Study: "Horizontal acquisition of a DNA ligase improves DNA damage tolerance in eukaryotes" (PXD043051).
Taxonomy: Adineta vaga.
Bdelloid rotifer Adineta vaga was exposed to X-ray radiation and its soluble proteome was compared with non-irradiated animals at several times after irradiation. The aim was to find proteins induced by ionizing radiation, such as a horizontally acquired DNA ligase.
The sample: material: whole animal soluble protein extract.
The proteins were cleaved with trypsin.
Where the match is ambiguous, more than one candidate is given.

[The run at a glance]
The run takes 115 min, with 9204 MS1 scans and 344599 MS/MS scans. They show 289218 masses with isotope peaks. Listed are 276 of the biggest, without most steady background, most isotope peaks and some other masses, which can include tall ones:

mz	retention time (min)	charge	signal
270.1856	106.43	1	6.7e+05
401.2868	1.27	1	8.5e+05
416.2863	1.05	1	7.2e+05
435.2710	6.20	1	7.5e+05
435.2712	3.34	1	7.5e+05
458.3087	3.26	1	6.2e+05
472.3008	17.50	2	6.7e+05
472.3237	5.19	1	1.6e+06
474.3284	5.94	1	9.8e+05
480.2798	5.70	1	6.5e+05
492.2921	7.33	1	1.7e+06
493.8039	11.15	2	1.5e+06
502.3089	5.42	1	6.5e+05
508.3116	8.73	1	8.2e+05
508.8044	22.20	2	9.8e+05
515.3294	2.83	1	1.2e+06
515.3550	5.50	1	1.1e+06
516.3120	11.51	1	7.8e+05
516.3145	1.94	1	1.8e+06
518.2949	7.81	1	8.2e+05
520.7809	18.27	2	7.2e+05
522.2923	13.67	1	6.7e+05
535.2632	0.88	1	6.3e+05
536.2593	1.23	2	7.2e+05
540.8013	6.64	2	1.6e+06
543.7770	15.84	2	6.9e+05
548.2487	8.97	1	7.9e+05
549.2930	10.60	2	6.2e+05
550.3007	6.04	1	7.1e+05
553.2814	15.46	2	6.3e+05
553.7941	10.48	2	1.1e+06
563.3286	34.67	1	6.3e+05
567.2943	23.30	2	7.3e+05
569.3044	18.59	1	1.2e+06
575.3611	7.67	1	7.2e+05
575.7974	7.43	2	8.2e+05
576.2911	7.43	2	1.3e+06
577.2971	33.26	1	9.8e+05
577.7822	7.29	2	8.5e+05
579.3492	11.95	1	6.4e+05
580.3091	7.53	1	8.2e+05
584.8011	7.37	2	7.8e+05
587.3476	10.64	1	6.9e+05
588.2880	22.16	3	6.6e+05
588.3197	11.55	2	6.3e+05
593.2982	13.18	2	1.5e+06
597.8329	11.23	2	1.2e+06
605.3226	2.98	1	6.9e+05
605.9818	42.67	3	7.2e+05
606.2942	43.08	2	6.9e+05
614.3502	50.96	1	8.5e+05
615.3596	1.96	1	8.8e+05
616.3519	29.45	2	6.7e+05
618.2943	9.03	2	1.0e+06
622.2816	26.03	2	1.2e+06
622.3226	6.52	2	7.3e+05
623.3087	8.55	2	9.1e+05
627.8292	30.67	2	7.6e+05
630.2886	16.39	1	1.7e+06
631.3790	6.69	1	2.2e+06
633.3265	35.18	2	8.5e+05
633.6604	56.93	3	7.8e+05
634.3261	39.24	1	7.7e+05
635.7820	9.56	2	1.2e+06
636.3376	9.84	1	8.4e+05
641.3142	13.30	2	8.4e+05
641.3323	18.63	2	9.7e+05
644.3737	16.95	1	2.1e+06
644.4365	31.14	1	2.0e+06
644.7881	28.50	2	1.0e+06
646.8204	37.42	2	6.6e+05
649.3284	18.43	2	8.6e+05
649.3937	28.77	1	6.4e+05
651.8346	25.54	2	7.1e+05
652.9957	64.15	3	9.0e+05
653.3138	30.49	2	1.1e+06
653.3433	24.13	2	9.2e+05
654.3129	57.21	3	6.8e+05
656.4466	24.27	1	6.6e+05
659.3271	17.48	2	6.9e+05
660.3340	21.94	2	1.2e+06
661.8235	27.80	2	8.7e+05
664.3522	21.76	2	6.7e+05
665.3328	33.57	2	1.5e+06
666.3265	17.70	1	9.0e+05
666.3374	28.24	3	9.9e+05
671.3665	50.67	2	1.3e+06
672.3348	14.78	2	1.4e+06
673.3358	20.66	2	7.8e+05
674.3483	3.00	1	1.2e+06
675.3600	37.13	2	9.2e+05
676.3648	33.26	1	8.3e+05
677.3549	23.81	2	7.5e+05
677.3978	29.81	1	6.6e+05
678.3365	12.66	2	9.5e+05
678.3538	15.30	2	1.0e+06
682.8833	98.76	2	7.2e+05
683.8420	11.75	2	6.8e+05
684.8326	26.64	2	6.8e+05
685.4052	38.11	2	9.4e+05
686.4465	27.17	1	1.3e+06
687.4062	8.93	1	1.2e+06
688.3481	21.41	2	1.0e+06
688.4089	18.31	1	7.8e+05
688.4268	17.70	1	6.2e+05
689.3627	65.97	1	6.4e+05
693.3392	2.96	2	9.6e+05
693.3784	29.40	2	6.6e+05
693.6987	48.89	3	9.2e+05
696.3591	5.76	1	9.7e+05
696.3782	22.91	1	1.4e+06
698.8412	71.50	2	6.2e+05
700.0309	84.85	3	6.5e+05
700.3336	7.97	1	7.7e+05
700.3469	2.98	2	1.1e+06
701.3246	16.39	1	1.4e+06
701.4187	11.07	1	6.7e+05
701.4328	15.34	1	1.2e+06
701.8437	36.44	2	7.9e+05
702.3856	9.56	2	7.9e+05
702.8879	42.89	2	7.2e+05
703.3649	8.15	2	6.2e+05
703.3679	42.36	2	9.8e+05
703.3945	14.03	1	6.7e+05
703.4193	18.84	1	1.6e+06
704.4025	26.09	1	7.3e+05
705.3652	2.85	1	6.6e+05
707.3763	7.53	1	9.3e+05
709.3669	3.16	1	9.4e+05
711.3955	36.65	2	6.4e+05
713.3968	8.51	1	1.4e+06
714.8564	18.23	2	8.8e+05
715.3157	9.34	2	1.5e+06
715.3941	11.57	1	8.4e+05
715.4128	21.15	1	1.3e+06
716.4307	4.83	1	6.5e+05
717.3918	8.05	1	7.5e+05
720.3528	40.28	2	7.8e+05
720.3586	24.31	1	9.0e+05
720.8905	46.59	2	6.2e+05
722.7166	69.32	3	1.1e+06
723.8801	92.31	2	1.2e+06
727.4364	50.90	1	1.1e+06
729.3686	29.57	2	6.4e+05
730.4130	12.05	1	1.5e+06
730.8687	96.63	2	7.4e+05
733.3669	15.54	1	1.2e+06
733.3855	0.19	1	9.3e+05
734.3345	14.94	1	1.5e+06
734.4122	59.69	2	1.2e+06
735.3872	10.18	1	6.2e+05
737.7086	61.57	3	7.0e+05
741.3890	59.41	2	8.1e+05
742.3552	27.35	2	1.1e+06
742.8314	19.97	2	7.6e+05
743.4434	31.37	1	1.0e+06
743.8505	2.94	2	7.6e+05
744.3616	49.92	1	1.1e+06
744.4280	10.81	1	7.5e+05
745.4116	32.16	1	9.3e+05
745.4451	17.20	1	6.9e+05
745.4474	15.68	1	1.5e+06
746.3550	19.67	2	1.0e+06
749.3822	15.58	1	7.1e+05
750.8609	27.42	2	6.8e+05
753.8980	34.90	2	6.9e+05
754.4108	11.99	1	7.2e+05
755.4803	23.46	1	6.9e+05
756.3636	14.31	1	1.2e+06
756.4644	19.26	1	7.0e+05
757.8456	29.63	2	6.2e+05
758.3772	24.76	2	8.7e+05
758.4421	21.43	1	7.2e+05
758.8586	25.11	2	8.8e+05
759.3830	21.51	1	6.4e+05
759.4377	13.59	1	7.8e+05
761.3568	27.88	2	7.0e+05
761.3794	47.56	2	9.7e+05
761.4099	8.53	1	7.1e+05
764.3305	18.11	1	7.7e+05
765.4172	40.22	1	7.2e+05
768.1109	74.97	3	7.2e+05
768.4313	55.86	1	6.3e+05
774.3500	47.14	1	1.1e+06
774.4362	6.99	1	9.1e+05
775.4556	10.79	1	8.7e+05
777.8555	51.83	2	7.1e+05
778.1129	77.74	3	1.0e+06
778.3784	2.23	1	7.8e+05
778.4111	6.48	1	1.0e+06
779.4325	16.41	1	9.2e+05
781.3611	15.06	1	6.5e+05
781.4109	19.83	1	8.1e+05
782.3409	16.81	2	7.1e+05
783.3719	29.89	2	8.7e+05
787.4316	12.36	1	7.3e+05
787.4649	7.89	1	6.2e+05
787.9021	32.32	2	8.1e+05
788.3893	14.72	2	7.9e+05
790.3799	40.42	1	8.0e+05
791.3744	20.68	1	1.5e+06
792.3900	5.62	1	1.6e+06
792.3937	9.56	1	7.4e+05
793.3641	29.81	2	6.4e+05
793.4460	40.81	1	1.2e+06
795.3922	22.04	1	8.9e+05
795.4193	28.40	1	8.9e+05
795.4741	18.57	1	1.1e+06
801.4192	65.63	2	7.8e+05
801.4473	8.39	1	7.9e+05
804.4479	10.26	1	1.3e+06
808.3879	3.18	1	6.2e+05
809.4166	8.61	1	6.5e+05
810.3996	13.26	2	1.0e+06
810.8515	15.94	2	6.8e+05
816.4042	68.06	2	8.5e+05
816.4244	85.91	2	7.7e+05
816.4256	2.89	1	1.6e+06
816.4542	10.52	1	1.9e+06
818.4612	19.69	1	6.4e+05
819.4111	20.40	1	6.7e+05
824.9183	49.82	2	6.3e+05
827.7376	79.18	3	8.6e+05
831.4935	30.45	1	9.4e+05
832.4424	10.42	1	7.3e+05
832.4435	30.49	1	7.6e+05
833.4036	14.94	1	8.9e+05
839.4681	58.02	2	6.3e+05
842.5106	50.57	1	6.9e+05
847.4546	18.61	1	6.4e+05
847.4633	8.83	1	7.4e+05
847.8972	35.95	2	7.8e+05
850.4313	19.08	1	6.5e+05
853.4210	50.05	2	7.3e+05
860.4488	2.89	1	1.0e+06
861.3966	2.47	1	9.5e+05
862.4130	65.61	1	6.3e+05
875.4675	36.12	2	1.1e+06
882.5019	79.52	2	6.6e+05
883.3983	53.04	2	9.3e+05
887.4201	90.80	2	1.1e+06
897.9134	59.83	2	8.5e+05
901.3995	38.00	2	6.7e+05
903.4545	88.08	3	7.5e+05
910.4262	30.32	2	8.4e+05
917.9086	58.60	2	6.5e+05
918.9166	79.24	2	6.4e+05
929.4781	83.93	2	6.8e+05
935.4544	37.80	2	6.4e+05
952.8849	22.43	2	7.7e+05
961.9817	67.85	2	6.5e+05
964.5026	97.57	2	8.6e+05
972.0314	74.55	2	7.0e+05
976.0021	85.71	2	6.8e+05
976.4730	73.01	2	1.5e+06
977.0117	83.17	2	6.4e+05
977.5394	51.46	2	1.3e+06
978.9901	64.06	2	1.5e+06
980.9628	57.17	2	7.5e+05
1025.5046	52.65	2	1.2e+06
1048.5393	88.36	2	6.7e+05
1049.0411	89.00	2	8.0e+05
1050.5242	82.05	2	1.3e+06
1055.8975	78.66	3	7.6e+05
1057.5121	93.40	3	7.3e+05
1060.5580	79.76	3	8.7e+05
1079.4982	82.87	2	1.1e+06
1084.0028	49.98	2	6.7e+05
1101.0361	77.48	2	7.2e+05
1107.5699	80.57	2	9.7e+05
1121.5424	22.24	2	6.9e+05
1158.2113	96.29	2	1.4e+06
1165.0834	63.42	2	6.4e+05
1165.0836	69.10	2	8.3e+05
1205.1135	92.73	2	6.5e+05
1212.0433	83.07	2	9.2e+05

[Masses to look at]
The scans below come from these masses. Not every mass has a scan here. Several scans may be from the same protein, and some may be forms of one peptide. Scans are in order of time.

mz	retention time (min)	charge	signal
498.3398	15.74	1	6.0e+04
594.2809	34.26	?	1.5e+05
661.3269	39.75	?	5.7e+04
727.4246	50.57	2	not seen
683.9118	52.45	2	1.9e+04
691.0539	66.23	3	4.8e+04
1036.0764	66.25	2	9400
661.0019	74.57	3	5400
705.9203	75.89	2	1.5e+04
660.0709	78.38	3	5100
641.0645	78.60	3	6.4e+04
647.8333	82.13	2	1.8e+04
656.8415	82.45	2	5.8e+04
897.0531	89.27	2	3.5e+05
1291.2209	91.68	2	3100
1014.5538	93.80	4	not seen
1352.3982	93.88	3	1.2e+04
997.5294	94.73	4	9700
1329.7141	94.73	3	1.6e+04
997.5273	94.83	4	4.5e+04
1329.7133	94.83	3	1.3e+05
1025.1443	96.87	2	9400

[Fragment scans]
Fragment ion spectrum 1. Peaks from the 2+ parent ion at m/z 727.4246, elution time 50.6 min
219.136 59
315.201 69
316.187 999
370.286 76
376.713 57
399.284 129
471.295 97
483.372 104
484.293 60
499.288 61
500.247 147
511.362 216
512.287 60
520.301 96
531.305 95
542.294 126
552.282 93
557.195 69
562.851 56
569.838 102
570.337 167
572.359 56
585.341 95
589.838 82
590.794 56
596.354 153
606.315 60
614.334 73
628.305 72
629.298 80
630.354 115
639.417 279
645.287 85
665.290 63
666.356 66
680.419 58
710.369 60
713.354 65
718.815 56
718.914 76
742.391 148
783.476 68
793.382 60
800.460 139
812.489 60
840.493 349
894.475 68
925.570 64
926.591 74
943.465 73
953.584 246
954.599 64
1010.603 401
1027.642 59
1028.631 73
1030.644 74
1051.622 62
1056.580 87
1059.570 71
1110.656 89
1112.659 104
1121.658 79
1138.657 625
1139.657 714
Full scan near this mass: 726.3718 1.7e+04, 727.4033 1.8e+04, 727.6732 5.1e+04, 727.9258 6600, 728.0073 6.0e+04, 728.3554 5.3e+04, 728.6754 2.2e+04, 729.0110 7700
Identified fragments: 219.136 y2, 316.187 y3, 1056.580 y12, 511.362 b5, 639.417 b7, 783.476 b9, 840.493 b10, 953.584 b11, 1010.603 b12, 1138.657 b13, 569.838 b13++, 710.369 y8-H2O, 718.914 precursor-NH3++, 1139.657 b13 isotope
Best candidate: KVAVLGASGGIGQPLS (0.99)

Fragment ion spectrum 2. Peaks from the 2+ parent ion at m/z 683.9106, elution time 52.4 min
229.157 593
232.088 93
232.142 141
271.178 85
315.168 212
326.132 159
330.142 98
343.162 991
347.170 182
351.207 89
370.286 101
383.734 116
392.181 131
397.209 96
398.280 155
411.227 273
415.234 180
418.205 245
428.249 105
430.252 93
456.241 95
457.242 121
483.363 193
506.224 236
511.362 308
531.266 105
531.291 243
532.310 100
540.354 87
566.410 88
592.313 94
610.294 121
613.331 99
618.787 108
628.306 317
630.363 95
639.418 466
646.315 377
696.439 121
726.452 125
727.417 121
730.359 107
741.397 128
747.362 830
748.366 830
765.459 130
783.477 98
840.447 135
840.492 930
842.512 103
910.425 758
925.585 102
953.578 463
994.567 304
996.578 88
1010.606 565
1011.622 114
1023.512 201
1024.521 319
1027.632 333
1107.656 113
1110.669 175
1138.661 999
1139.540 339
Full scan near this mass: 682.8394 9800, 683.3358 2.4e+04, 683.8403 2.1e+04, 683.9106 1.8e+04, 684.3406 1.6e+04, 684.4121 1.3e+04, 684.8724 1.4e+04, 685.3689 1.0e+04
Relative to scan 1, this peptide measures about 87.03 Da lighter. Shared peaks include scan 1's b5, b7, b9, b10, b11, b12 and b13. Shifted by that mass: that scan's y3 to 229.157 (y2 here).
Identified fragments: 229.157 y2, 398.280 b4, 511.362 b5, 639.418 b7, 726.452 b8, 783.477 b9, 840.492 b10, 953.578 b11, 1010.606 b12, 1138.661 b13, 397.209 y4-NH3, 765.459 b9-H2O, 383.734 b9-NH3++, 925.585 a11, 1110.669 a13, 315.168 int(SGGI)
Best candidate: KVAVLGASGGIGQPL (0.99)

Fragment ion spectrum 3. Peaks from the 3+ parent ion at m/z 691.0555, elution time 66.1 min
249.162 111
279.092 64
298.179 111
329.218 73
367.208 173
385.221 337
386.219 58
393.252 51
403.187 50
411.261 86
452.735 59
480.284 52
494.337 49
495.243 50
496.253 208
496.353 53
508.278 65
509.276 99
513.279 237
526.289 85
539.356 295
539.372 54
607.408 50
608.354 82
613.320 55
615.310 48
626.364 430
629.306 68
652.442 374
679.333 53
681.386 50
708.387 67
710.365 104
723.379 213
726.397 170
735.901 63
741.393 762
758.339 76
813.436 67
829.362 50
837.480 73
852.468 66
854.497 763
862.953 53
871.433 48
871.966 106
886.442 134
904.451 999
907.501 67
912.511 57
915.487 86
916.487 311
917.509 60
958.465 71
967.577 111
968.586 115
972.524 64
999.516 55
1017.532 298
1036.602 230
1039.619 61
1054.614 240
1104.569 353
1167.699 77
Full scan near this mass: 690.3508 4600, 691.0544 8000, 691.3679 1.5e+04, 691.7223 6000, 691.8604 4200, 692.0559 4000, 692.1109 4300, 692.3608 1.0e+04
Identified fragments: 385.221 y3, 513.279 y4, 626.364 y5, 741.393 y6, 904.451 y7, 452.735 y7++, 1017.532 y8, 509.276 y8++, 1104.569 y9, 710.365 y12++, 871.966 y15++, 915.487 y16++, 329.218 b3, 539.356 b5, 652.442 b6, 854.497 b8, 967.577 b9, 1054.614 b10, 1167.699 b11, 912.511 b16++, 367.208 y3-H2O, 496.253 y4-NH3, 608.354 y5-H2O, 723.379 y6-H2O, 886.442 y7-H2O, 999.516 y8-H2O, 862.953 y15-H2O++, 837.480 b8-NH3, 1036.602 b10-H2O, 298.179 int(LSP), 411.261 int(LSPL), 526.289 int(PLISD), 968.586 b9 isotope
Best candidate: KLSPLISDLSLYDIQHTK (0.99)

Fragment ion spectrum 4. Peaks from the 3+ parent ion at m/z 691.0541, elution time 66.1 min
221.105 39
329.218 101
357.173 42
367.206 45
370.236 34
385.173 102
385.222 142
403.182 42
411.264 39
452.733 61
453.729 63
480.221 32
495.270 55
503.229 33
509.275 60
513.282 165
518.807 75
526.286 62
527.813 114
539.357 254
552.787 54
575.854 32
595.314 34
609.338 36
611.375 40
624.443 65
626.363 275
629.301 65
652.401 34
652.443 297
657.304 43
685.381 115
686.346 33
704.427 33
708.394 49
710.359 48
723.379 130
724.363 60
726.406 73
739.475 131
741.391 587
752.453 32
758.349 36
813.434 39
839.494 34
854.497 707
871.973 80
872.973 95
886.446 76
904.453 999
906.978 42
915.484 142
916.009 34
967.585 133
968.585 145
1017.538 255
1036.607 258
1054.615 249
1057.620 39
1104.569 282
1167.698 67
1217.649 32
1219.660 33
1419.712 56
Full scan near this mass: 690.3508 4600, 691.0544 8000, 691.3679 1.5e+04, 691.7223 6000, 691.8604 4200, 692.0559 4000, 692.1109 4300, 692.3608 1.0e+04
Same precursor as scan 3 and at about the same time. Shared peaks include that scan's y7, y7++, y8, y8++, y9, y12++, y15++ and y16++.
Identified fragments: 385.222 y3, 513.282 y4, 626.363 y5, 741.391 y6, 904.453 y7, 452.733 y7++, 1017.538 y8, 509.275 y8++, 1104.569 y9, 552.787 y9++, 1217.649 y10, 609.338 y10++, 1419.712 y12, 710.359 y12++, 871.973 y15++, 915.484 y16++, 329.218 b3, 539.357 b5, 652.443 b6, 739.475 b7, 370.236 b7++, 854.497 b8, 967.585 b9, 1054.615 b10, 527.813 b10++, 1167.698 b11, 367.206 y3-H2O, 495.270 y4-H2O, 723.379 y6-H2O, 724.363 y6-NH3, 886.446 y7-H2O, 906.978 y16-NH3++, 1036.607 b10-H2O, 518.807 b10-H2O++, 624.443 a6, 685.381 precursor-NH3+++, 403.182 int(SDLS), 411.264 int(LSPL), 526.286 int(PLISD), 968.585 b9 isotope
Best candidate: KLSPLISDLSLYDIQHTK (0.99)

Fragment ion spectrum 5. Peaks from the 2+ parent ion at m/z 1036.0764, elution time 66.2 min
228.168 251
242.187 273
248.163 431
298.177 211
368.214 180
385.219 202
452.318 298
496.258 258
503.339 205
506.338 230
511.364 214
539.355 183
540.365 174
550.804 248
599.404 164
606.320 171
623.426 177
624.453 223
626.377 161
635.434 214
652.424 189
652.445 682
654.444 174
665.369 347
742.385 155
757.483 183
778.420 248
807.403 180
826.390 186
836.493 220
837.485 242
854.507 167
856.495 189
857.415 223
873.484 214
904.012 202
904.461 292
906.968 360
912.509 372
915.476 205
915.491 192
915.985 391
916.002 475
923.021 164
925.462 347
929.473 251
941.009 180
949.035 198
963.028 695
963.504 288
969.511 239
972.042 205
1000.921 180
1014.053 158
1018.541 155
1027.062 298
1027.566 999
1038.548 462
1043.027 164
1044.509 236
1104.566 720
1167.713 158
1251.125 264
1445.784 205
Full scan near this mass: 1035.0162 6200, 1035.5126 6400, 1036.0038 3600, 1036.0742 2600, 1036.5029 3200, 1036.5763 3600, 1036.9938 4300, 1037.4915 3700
Same neutral mass as scan 4, in a different charge state and at about the same time. The peaks in common include that scan's b6, b8, b11, y3, y5, y7, y9 and y16++.
Identified fragments: 248.163 y2, 385.219 y3, 626.377 y5, 904.461 y7, 1104.566 y9, 915.491 y16++, 972.042 y17++, 242.187 b2, 539.355 b5, 652.445 b6, 854.507 b8, 1167.713 b11, 1445.784 b13, 912.509 b16++, 963.028 b17++, 496.258 y4-NH3, 906.968 y16-NH3++, 963.504 y17-NH3++, 836.493 b8-H2O, 837.485 b8-NH3, 511.364 a5, 624.453 a6, 1027.062 precursor-H2O++, 1027.566 precursor-NH3++, 298.177 int(LSP), 915.985 y16++ isotope
Best candidate: KLSPLISDLSLYDIQHTK (0.99)

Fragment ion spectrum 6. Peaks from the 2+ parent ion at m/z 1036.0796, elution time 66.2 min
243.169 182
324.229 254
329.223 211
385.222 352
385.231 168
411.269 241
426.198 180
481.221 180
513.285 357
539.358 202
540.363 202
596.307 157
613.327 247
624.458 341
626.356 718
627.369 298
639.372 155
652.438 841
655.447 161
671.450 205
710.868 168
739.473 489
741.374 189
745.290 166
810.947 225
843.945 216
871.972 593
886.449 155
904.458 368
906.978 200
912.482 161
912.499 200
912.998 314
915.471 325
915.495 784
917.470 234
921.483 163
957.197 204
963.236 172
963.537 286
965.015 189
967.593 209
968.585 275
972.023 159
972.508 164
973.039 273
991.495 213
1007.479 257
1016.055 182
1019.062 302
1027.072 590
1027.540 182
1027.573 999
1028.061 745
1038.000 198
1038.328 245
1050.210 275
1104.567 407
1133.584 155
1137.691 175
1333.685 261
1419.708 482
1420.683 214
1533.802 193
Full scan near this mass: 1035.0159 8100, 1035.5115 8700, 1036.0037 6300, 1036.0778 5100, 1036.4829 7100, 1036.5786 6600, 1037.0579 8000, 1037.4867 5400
The same neutral mass as scan 3, at another charge and at about the same time. The peaks in common include that scan's b16++, y3, y4, y5, y7, y9, y15++ and y16++.
Identified fragments: 385.222 y3, 513.285 y4, 626.356 y5, 904.458 y7, 1104.567 y9, 1419.708 y12, 871.972 y15++, 915.495 y16++, 972.023 y17++, 329.223 b3, 539.358 b5, 652.438 b6, 739.473 b7, 967.593 b9, 912.499 b16++, 886.449 y7-H2O, 906.978 y16-NH3++, 1027.072 precursor-H2O++, 1027.573 precursor-NH3++, 324.229 int(PLI), 639.372 int(PLISDL), 912.998 b16++ isotope
Best candidate: KLSPLISDLSLYDIQHTK (0.98)

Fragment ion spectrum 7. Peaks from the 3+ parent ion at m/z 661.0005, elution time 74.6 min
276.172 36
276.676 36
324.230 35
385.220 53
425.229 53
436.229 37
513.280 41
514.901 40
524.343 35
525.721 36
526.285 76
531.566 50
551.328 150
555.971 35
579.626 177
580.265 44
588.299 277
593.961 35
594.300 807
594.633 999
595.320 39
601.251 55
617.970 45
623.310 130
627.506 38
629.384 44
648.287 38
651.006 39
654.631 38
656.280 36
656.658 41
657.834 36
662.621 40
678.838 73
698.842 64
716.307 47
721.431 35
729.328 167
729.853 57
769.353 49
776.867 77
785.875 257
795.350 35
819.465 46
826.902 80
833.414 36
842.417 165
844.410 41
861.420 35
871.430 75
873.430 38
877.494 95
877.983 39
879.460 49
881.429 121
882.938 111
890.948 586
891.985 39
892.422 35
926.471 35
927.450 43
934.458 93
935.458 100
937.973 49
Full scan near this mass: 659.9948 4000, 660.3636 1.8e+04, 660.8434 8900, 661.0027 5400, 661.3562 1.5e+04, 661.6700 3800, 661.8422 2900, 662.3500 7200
Identified fragments: 385.220 y3, 513.280 y4, 729.328 y12++, 785.875 y13++, 842.417 y14++, 890.948 y15++, 594.300 y15+++, 934.458 y16++, 623.310 y16+++, 524.343 b5, 776.867 y13-H2O++, 833.414 y14-H2O++, 324.230 int(PLI), 526.285 int(PLISD), 594.633 y15+++ isotope
Best candidate: LSPLISDLSLYDIQHTK, carrying a calcium ion in place of two protons (+37.947 Da) at an undetermined site (0.40); or something unlisted (0.60)

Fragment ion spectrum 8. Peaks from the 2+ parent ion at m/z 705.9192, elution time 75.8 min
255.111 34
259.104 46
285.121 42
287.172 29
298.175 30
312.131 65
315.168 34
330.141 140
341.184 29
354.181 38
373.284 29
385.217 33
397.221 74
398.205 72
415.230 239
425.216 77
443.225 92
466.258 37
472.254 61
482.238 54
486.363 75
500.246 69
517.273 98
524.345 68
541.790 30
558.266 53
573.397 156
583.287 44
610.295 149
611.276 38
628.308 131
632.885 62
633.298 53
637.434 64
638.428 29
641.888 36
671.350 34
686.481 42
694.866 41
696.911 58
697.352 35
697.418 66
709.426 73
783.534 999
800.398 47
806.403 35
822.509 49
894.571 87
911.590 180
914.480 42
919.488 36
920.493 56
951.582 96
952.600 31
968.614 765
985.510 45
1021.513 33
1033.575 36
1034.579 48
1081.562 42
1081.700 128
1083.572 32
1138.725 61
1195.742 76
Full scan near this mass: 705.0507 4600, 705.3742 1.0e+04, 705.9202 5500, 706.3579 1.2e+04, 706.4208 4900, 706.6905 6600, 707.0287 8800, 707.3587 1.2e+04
Identified fragments: 373.284 y3, 486.363 y4, 573.397 y5, 686.481 y6, 783.534 y7, 911.590 y8, 968.614 y9, 1081.700 y10, 1138.725 y11, 1195.742 y12, 641.888 y13++, 330.141 b4, 443.225 b5, 500.246 b6, 628.308 b7, 894.571 y8-NH3, 951.582 y9-NH3, 632.885 y13-H2O++, 255.111 b3-H2O, 312.131 b4-H2O, 425.216 b5-H2O, 482.238 b6-H2O, 610.295 b7-H2O, 611.276 b7-NH3, 415.230 a5, 472.254 a6, 696.911 precursor-H2O++, 298.175 int(PLS), 315.168 int(SGGI), 524.345 int(PLSLL), 697.418 precursor-H2O++ isotope
Best candidate: [Carbamidomethyl]-ASGGIGQPLSLLLK (0.80); or something unlisted (0.20)

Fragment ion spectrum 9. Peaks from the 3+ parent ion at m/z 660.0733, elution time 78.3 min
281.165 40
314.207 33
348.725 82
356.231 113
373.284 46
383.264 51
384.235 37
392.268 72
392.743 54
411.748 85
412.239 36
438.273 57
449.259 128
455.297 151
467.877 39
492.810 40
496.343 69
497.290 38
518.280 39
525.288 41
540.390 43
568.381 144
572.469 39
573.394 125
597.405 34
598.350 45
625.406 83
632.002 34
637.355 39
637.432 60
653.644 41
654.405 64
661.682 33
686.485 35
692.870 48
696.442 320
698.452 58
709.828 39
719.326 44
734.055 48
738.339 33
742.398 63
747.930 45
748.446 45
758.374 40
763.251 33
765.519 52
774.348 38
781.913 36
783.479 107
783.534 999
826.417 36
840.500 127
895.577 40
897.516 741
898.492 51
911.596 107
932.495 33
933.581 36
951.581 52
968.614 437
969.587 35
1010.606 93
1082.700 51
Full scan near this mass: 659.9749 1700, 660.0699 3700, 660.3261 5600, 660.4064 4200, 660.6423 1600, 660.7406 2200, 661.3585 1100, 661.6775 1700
Identified fragments: 373.284 y3, 573.394 y5, 686.485 y6, 783.534 y7, 392.268 y7++, 911.596 y8, 968.614 y9, 356.231 b3, 455.297 b4, 568.381 b5, 625.406 b6, 696.442 b7, 348.725 b7++, 783.479 b8, 840.500 b9, 897.516 b10, 449.259 b10++, 1010.606 b11, 598.350 b13++, 765.519 y7-H2O, 383.264 y7-H2O++, 951.581 y9-NH3, 438.273 b4-NH3, 411.748 b9-H2O++, 412.239 b9-NH3++, 497.290 b11-NH3++, 540.390 a5, 654.405 precursor-NH3+++, 314.207 int(LSL), 637.432 int(PLSLLL)
Best candidate: K[Carbamidomethyl]VAVLGASGGIGQPLSLLLK (0.55); or [Carbamidomethyl]-KVAVLGASGGIGQPLSLLLK (0.15); or something unlisted (0.30)
Positional isomers that this scan does not fully resolve.

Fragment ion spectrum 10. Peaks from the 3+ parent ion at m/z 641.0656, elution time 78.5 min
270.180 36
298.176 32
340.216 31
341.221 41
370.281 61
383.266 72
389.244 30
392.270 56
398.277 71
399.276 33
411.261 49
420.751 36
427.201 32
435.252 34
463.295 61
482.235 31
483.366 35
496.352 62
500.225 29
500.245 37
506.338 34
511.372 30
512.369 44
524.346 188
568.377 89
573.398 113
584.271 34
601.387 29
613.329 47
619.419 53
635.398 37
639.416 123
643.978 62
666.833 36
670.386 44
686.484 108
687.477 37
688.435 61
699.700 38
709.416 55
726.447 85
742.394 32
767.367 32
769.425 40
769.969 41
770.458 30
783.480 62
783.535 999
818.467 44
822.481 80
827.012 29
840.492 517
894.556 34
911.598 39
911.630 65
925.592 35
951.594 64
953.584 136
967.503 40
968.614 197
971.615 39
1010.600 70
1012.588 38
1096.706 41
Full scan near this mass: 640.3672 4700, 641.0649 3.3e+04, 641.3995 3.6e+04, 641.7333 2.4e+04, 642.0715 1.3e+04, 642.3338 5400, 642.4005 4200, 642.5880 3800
Relative to scan 1, this peptide measures about 467.34 Da heavier. Recurring here: that scan's b7, b9, b10, b11 and b12. Moved by the same mass: scan 1's y2 to 686.484 (y6 here), y3 to 783.535 (y7 here).
Identified fragments: 573.398 y5, 686.484 y6, 783.535 y7, 392.270 y7++, 911.598 y8, 968.614 y9, 398.277 b4, 568.377 b6, 639.416 b7, 726.447 b8, 783.480 b9, 840.492 b10, 420.751 b10++, 953.584 b11, 1010.600 b12, 383.266 y7-H2O++, 894.556 y8-NH3, 951.594 y9-NH3, 709.416 b8-NH3, 822.481 b10-H2O, 370.281 a4, 635.398 precursor-NH3+++, 270.180 int(VAV), 298.176 int(PLS), 341.221 int(AVLG), 411.261 int(PLSL), 524.346 int(PLSLL)
Best candidate: KVAVLGASGGIGQPLSLLLK (0.99)

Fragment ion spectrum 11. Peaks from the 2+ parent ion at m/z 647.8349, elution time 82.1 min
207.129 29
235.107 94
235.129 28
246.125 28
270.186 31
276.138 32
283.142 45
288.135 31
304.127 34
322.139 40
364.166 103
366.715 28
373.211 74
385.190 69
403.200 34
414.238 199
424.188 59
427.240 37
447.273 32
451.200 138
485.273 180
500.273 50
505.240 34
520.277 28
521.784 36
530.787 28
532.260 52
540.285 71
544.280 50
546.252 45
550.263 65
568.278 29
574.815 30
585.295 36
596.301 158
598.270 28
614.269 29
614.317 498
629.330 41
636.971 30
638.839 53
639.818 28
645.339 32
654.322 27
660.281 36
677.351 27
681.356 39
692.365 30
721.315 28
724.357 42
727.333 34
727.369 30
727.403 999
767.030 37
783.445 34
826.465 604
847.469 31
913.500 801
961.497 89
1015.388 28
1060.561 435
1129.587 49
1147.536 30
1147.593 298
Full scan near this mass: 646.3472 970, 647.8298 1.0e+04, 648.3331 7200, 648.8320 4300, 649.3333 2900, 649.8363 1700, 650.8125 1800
Identified fragments: 414.238 y4, 485.273 y5, 614.317 y6, 727.403 y7, 826.465 y8, 913.500 y9, 1060.561 y10, 530.787 y10++, 1147.593 y11, 235.107 b2, 568.278 b5, 681.356 b6, 283.142 y3-H2O, 596.301 y6-H2O, 521.784 y10-H2O++, 1129.587 y11-H2O, 364.166 b3-H2O, 451.200 b4-H2O, 550.263 b5-H2O, 540.285 a5, 638.839 precursor-H2O++, 304.127 int(SFS-H2O), 322.139 int(SFS)
Best candidate: FSFSVLEALN[Ammonia-loss]GK (0.70); or something unlisted (0.30)

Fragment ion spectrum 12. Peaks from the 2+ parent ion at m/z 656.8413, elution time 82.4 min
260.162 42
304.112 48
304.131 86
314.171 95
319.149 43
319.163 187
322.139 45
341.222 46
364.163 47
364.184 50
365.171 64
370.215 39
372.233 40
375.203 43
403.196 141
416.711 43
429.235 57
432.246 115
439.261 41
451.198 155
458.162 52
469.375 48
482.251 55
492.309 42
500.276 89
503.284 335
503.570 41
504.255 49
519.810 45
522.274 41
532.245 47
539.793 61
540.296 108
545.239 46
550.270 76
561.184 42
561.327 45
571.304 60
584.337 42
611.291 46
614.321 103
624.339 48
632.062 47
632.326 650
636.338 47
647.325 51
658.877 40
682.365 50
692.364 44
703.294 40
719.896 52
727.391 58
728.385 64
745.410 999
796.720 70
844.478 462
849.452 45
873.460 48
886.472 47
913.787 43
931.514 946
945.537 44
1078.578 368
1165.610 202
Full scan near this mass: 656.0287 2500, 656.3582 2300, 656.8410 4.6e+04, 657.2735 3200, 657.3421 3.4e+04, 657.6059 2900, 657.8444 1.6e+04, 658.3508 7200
Identified fragments: 319.163 y3, 432.246 y4, 503.284 y5, 632.326 y6, 745.410 y7, 844.478 y8, 931.514 y9, 1078.578 y10, 539.793 y10++, 1165.610 y11, 614.321 y6-H2O, 728.385 y7-NH3, 364.163 b3-H2O, 451.198 b4-H2O, 550.270 b5-H2O, 304.131 int(SFS-H2O), 314.171 int(LEA), 322.139 int(SFS), 429.235 int(SVLE)
Best candidate: FSFSVLEALN[Deamidated]GK (0.95)

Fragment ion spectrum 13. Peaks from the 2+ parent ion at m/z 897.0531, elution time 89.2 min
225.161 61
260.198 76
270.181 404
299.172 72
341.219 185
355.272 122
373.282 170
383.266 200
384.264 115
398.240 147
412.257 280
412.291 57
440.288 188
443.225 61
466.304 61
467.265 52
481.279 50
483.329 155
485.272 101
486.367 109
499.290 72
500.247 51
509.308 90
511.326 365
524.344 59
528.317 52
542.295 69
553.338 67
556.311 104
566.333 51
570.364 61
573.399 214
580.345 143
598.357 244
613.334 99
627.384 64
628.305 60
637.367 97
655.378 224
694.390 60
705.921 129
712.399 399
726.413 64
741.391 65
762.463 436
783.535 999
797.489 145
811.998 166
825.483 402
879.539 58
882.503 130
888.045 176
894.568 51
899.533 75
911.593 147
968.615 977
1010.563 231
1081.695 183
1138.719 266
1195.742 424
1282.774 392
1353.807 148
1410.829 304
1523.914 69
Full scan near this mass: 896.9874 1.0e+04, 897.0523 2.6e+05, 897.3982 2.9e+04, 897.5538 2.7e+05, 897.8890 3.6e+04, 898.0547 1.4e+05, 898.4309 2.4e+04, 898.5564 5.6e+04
Relative to scan 10, this peptide measures about 128.08 Da lighter. Recurring here: that scan's y5, y7, y8 and y9. Moved by the same mass: scan 10's b6 to 440.288 (b5 here), b7 to 511.326 (b6 here), b8 to 598.357 (b7 here), b10 to 712.399 (b9 here), b11 to 825.483 (b10 here).
Identified fragments: 260.198 y2, 373.282 y3, 486.367 y4, 573.399 y5, 783.535 y7, 911.593 y8, 968.615 y9, 1081.695 y10, 1138.719 y11, 1195.742 y12, 1282.774 y13, 1353.807 y14, 1410.829 y15, 705.921 y15++, 1523.914 y16, 762.463 y16++, 811.998 y17++, 270.181 b3, 383.266 b4, 440.288 b5, 511.326 b6, 598.357 b7, 655.378 b8, 712.399 b9, 825.483 b10, 882.503 b11, 1010.563 b12, 355.272 y3-H2O, 894.568 y8-NH3, 580.345 b7-H2O, 637.367 b8-H2O, 694.390 b9-H2O, 412.291 a5, 483.329 a6, 570.364 a7, 627.384 a8, 797.489 a10, 888.045 precursor-H2O++, 299.172 int(IGQ), 341.219 int(AVLG), 524.344 int(PLSLL)
Best candidate: VAVLGASGGIGQPLSLLLK (0.99)

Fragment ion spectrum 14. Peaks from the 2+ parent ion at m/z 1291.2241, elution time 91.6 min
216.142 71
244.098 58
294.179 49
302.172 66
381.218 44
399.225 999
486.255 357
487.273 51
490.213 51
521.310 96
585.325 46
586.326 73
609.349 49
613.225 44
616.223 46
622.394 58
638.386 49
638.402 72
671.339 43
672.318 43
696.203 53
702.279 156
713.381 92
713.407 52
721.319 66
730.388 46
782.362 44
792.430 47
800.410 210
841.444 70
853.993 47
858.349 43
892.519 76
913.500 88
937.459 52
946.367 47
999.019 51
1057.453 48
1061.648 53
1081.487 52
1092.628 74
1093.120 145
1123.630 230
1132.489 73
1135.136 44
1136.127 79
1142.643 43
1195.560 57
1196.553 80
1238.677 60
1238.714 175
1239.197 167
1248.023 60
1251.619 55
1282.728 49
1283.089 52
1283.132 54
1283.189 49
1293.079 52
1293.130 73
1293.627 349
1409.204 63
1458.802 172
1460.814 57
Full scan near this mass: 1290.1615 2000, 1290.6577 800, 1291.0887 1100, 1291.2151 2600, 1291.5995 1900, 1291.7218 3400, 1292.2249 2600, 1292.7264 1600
Identified fragments: 302.172 y3, 399.225 y4, 486.255 y5, 585.325 y6, 713.381 y7, 800.410 y8, 913.500 y9, 1123.630 y11, 1135.136 y23++, 622.394 b6, 1458.802 b15, 1238.714 b25++, 381.218 y4-H2O, 1282.728 precursor-NH3++, 294.179 int(PPV), 638.386 int(PLLSQV)
Best candidate: VNVPVIGGHSGNTIIPLLSQVSPPVS (0.90)

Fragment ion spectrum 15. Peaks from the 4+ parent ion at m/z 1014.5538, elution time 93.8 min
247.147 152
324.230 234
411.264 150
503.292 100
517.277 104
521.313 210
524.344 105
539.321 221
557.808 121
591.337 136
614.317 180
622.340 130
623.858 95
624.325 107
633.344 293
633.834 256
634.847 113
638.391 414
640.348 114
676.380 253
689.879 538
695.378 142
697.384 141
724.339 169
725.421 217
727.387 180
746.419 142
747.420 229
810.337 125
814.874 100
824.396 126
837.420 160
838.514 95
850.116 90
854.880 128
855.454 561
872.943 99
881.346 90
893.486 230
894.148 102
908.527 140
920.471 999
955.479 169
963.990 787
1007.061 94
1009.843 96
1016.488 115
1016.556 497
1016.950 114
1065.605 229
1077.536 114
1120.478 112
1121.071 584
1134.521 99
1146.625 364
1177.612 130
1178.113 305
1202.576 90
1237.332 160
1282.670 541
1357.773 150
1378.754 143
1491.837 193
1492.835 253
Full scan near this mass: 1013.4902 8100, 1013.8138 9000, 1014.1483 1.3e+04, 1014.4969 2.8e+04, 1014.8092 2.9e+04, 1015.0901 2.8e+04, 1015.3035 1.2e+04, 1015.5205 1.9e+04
Identified fragments: 503.292 y4, 920.471 y16++, 963.990 y17++, 1077.536 y19++, 1121.071 y20++, 1177.612 y21++, 1282.670 y23++, 1237.332 y35+++, 247.147 b2, 633.344 b13++, 1378.754 b14, 689.879 b14++, 1491.837 b15, 746.419 b15++, 955.479 y17-NH3++, 1146.625 b12-H2O, 624.325 b13-H2O++, 1007.061 b20-NH3++, 324.230 int(IIP), 411.264 int(PLLS), 539.321 int(PLLSQ), 638.391 int(PLLSQV), 1178.113 y21++ isotope, 1492.835 b15 isotope
Best candidate: VFVPVIGGHSGNTIIPLLSQVSPPVSFSQQELTTLTNR with a sodium ion in place of a proton (+21.982 Da); the site is not settled (0.40); or something unlisted (0.60)

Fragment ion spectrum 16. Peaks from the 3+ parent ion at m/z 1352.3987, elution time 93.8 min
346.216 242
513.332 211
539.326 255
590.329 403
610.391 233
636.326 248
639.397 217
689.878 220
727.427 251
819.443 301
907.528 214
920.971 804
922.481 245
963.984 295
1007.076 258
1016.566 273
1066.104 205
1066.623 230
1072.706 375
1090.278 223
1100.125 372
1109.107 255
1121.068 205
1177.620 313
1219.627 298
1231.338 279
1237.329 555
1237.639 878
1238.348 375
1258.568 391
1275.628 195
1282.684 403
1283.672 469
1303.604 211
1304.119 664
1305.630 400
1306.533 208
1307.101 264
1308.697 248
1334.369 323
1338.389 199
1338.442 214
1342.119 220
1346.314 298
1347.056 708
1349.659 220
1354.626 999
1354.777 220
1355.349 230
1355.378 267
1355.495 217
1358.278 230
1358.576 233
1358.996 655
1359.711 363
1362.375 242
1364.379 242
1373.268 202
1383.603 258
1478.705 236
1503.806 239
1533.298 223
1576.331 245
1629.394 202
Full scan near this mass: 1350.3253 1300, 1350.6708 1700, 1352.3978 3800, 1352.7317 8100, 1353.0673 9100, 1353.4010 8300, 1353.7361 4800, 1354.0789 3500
Identified fragments: 963.984 y17++, 1121.068 y20++, 1177.620 y21++, 1282.684 y23++, 1237.329 y35+++, 346.216 b3, 689.878 b14++, 1007.076 b20-NH3++, 1100.125 b22-NH3++
Best candidate: VFVPVIGGHSGNTIIPLLSQVSPPVSFSQQELTTLTNR with a sodium ion in place of a proton (+21.982 Da) (unlocalised) (0.40); or something unlisted (0.60)

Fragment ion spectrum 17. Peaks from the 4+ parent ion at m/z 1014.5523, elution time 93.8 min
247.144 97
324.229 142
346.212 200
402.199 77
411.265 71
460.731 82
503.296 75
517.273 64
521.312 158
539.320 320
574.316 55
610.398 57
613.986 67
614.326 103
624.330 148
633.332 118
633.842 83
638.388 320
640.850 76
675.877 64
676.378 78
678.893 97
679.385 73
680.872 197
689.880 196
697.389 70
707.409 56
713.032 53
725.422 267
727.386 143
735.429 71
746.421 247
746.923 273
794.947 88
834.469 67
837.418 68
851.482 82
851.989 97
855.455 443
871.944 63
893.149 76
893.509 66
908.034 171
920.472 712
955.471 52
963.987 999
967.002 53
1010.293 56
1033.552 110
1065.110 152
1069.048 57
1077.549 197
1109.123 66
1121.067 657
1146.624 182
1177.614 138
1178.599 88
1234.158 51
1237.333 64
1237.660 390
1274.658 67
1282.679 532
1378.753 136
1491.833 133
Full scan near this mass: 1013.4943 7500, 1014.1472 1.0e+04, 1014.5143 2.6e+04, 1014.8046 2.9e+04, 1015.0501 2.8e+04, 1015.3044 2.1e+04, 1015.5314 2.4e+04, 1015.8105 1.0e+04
Identified fragments: 503.296 y4, 871.944 y15++, 920.472 y16++, 963.987 y17++, 1077.549 y19++, 1121.067 y20++, 1177.614 y21++, 1234.158 y22++, 1282.679 y23++, 1237.333 y35+++, 247.144 b2, 346.212 b3, 633.332 b13++, 1378.753 b14, 689.880 b14++, 1491.833 b15, 746.421 b15++, 794.947 b16++, 851.482 b17++, 908.034 b18++, 1065.110 b21++, 955.471 y17-NH3++, 1069.048 y19-NH3++, 1146.624 b12-H2O, 624.330 b13-H2O++, 680.872 b14-H2O++, 1010.293 precursor-NH3++++, 324.229 int(IIP), 402.199 int(SQVS), 411.265 int(PLLS), 539.320 int(PLLSQ), 638.388 int(PLLSQV), 746.923 b15++ isotope, 851.989 b17++ isotope
Best candidate: VFVPVIGGHSGNTIIPLLSQVSPPVSFSQQELTTLTNR with a sodium ion in place of a proton (+21.982 Da); the site is not settled (0.40); or something unlisted (0.60)

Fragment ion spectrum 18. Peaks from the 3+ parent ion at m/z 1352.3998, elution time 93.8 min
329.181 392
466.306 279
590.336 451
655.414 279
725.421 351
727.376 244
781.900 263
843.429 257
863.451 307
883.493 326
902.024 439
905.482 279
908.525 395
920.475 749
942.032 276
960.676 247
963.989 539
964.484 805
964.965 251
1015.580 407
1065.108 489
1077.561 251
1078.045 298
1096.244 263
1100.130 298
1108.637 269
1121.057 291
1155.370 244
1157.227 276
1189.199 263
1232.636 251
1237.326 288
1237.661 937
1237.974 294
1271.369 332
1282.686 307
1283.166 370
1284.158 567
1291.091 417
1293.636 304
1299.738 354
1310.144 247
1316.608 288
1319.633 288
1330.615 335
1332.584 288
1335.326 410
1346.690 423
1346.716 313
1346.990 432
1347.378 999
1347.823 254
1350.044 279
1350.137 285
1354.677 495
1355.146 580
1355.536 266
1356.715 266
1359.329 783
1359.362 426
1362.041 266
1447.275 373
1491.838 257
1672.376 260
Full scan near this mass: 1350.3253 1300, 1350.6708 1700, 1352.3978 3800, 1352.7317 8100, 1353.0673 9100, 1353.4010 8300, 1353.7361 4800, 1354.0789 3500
Identified fragments: 920.475 y16++, 963.989 y17++, 1077.561 y19++, 1121.057 y20++, 1282.686 y23++, 1672.376 y31++, 1237.326 y35+++, 655.414 b6, 1491.838 b15, 1015.580 b20++, 1065.108 b21++, 1108.637 b22++, 1100.130 b22-NH3++, 1346.716 precursor-NH3+++, 964.484 y17++ isotope, 1237.661 y35+++ isotope
Best candidate: VFVPVIGGHSGNTIIPLLSQVSPPVSFSQQELTTLTNR, carrying a sodium ion in place of a proton (+21.982 Da) at an undetermined site (0.30); or something unlisted (0.70)

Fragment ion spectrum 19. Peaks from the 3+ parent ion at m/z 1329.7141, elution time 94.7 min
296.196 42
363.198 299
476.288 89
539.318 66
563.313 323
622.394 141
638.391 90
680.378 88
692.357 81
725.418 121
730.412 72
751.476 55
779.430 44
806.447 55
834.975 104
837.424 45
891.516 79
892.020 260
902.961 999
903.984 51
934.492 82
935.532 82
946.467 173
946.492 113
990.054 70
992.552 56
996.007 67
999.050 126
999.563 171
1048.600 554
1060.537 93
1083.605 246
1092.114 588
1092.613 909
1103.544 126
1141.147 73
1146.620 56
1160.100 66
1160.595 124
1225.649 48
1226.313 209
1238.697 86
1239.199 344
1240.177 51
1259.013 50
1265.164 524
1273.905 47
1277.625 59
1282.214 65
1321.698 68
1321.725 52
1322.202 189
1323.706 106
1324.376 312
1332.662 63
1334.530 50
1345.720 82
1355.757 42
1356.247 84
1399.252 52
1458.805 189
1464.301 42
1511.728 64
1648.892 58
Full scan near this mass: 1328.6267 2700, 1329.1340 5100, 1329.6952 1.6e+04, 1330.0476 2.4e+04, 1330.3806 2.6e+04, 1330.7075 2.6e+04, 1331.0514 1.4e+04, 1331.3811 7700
Identified fragments: none made
Best candidate: no reliable match

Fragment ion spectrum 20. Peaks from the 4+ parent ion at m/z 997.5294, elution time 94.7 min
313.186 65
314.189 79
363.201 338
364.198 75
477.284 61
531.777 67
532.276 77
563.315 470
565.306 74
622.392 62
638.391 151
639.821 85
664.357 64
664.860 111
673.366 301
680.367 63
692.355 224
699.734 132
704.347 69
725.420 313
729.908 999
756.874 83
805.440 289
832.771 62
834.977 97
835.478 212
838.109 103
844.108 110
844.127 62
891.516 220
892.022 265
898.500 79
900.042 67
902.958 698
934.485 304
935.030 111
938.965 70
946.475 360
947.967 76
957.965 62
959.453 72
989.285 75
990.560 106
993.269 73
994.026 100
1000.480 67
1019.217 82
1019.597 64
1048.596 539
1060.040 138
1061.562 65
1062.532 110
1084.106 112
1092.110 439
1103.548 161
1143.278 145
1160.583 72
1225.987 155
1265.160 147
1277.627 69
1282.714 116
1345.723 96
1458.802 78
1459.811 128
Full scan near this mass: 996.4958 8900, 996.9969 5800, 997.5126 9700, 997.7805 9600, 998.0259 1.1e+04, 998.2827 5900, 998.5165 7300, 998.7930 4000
Identified fragments: none made
Best candidate: unknown

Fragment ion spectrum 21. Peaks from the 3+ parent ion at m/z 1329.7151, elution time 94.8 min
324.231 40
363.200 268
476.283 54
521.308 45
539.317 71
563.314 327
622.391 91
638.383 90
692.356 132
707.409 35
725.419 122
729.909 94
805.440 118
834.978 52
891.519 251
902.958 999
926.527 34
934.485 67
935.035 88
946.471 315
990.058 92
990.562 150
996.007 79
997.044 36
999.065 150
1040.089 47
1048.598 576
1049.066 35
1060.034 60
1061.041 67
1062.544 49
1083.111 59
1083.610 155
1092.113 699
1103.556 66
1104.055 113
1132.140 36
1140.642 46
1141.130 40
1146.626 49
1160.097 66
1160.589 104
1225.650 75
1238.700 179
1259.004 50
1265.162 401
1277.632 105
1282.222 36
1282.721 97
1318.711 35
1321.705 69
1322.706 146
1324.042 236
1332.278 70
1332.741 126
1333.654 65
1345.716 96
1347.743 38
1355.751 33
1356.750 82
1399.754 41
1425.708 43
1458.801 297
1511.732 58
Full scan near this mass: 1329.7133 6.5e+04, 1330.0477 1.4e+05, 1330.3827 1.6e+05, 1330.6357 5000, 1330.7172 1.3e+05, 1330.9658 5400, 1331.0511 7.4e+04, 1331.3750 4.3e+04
Identified fragments: none made
Best candidate: no confident match

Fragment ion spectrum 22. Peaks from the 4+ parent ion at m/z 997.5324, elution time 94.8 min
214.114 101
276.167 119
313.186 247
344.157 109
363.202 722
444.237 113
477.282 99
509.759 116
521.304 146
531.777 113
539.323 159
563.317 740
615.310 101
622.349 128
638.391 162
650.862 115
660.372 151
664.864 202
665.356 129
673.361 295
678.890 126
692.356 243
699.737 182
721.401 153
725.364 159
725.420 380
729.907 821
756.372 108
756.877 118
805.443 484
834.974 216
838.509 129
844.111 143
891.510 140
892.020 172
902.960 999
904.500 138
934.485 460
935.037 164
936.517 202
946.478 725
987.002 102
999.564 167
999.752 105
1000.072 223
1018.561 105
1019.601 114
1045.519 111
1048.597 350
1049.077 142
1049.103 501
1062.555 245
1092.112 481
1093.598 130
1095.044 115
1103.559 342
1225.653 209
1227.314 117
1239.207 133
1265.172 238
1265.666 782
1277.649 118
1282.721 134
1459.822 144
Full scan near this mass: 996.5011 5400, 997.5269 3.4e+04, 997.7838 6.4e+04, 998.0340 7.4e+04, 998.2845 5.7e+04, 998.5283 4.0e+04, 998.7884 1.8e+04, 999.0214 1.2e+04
Identified fragments: none made
Best candidate: no peptide assigned

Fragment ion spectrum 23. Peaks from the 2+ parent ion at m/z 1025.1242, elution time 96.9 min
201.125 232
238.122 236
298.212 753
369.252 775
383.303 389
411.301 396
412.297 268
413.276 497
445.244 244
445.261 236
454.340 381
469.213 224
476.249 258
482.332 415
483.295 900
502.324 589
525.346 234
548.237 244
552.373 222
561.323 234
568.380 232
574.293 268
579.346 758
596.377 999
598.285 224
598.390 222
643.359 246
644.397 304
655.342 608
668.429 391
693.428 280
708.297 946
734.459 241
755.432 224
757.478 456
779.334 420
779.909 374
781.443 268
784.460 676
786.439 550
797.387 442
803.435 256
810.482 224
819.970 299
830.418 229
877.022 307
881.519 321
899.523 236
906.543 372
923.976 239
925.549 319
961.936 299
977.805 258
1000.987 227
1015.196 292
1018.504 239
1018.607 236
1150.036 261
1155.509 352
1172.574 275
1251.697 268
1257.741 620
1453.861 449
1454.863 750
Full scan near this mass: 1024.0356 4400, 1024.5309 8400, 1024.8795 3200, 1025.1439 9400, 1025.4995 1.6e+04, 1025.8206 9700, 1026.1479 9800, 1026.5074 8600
Identified fragments: 502.324 y4, 644.397 y6, 757.478 y7, 1257.741 y12, 1453.861 y14, 784.460 y15++, 819.970 y16++, 298.212 b3, 411.301 b4, 482.332 b5, 596.377 b6, 693.428 b7, 906.543 b9, 579.346 b6-NH3, 383.303 a4, 454.340 a5, 568.380 a6, 369.252 int(AIIA), 413.276 int(TVVI), 1454.863 y14 isotope
Best candidate: IAIIANPVNSTVVIAAEILK (0.99)

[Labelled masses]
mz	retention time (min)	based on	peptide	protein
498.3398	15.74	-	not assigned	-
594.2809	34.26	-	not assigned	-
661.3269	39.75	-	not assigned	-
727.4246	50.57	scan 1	KVAVLGASGGIGQPLS	Malate dehydrogenase (A0A819BM66)
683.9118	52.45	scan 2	KVAVLGASGGIGQPL	Malate dehydrogenase (A0A819BM66)
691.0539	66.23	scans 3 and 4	KLSPLISDLSLYDIQHTK	Malate dehydrogenase (A0A819BM66)
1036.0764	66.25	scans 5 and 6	KLSPLISDLSLYDIQHTK	Malate dehydrogenase (A0A819BM66)
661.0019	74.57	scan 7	LSPLISDLSLYDIQHTK, carrying a calcium ion in place of two protons (+37.947 Da) at an undetermined site (only a guess)	Malate dehydrogenase (A0A819BM66), if the peptide is right
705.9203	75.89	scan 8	[Carbamidomethyl]-ASGGIGQPLSLLLK (uncertain)	Malate dehydrogenase (A0A819BM66), if the peptide is right
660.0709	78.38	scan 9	K[Carbamidomethyl]VAVLGASGGIGQPLSLLLK (uncertain)	Malate dehydrogenase (A0A819BM66), if the peptide is right
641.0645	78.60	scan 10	KVAVLGASGGIGQPLSLLLK	Malate dehydrogenase (A0A819BM66)
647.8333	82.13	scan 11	FSFSVLEALN[Ammonia-loss]GK (uncertain)	a variant or close relative of Malate dehydrogenase (A0A819BM66), if the peptide is right
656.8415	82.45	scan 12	FSFSVLEALN[Deamidated]GK	a variant or close relative of Malate dehydrogenase (A0A819BM66)
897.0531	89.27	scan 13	VAVLGASGGIGQPLSLLLK	Malate dehydrogenase (A0A819BM66)
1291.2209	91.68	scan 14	VNVPVIGGHSGNTIIPLLSQVSPPVS	a variant or close relative of Malate dehydrogenase (A0A819BM66)
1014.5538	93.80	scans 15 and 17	VFVPVIGGHSGNTIIPLLSQVSPPVSFSQQELTTLTNR, carrying a sodium ion in place of a proton (+21.982 Da) at an undetermined site (only a guess)	a variant or close relative of Malate dehydrogenase (A0A819BM66), if the peptide is right
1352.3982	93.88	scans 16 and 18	VFVPVIGGHSGNTIIPLLSQVSPPVSFSQQELTTLTNR + a sodium ion in place of a proton (+21.982 Da) (site open) (only a guess)	a variant or close relative of Malate dehydrogenase (A0A819BM66), if the peptide is right
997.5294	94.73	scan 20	not assigned	-
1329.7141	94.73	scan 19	not assigned	-
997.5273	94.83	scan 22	not assigned	-
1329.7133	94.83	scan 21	not assigned	-
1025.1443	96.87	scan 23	IAIIANPVNSTVVIAAEILK	a variant or close relative of Malate dehydrogenase (A0A819BM66)

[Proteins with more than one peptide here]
- Scans 1, 2, 3, 4, 5, 6, 10, 12, 13, 14 and 23: 8 peptides of Malate dehydrogenase (JYZ213_LOCUS32073, A0A819BM66, Adineta steineri) or of its close relatives. Scans 7, 8, 9, 11, 15, 16, 17 and 18 may belong here too.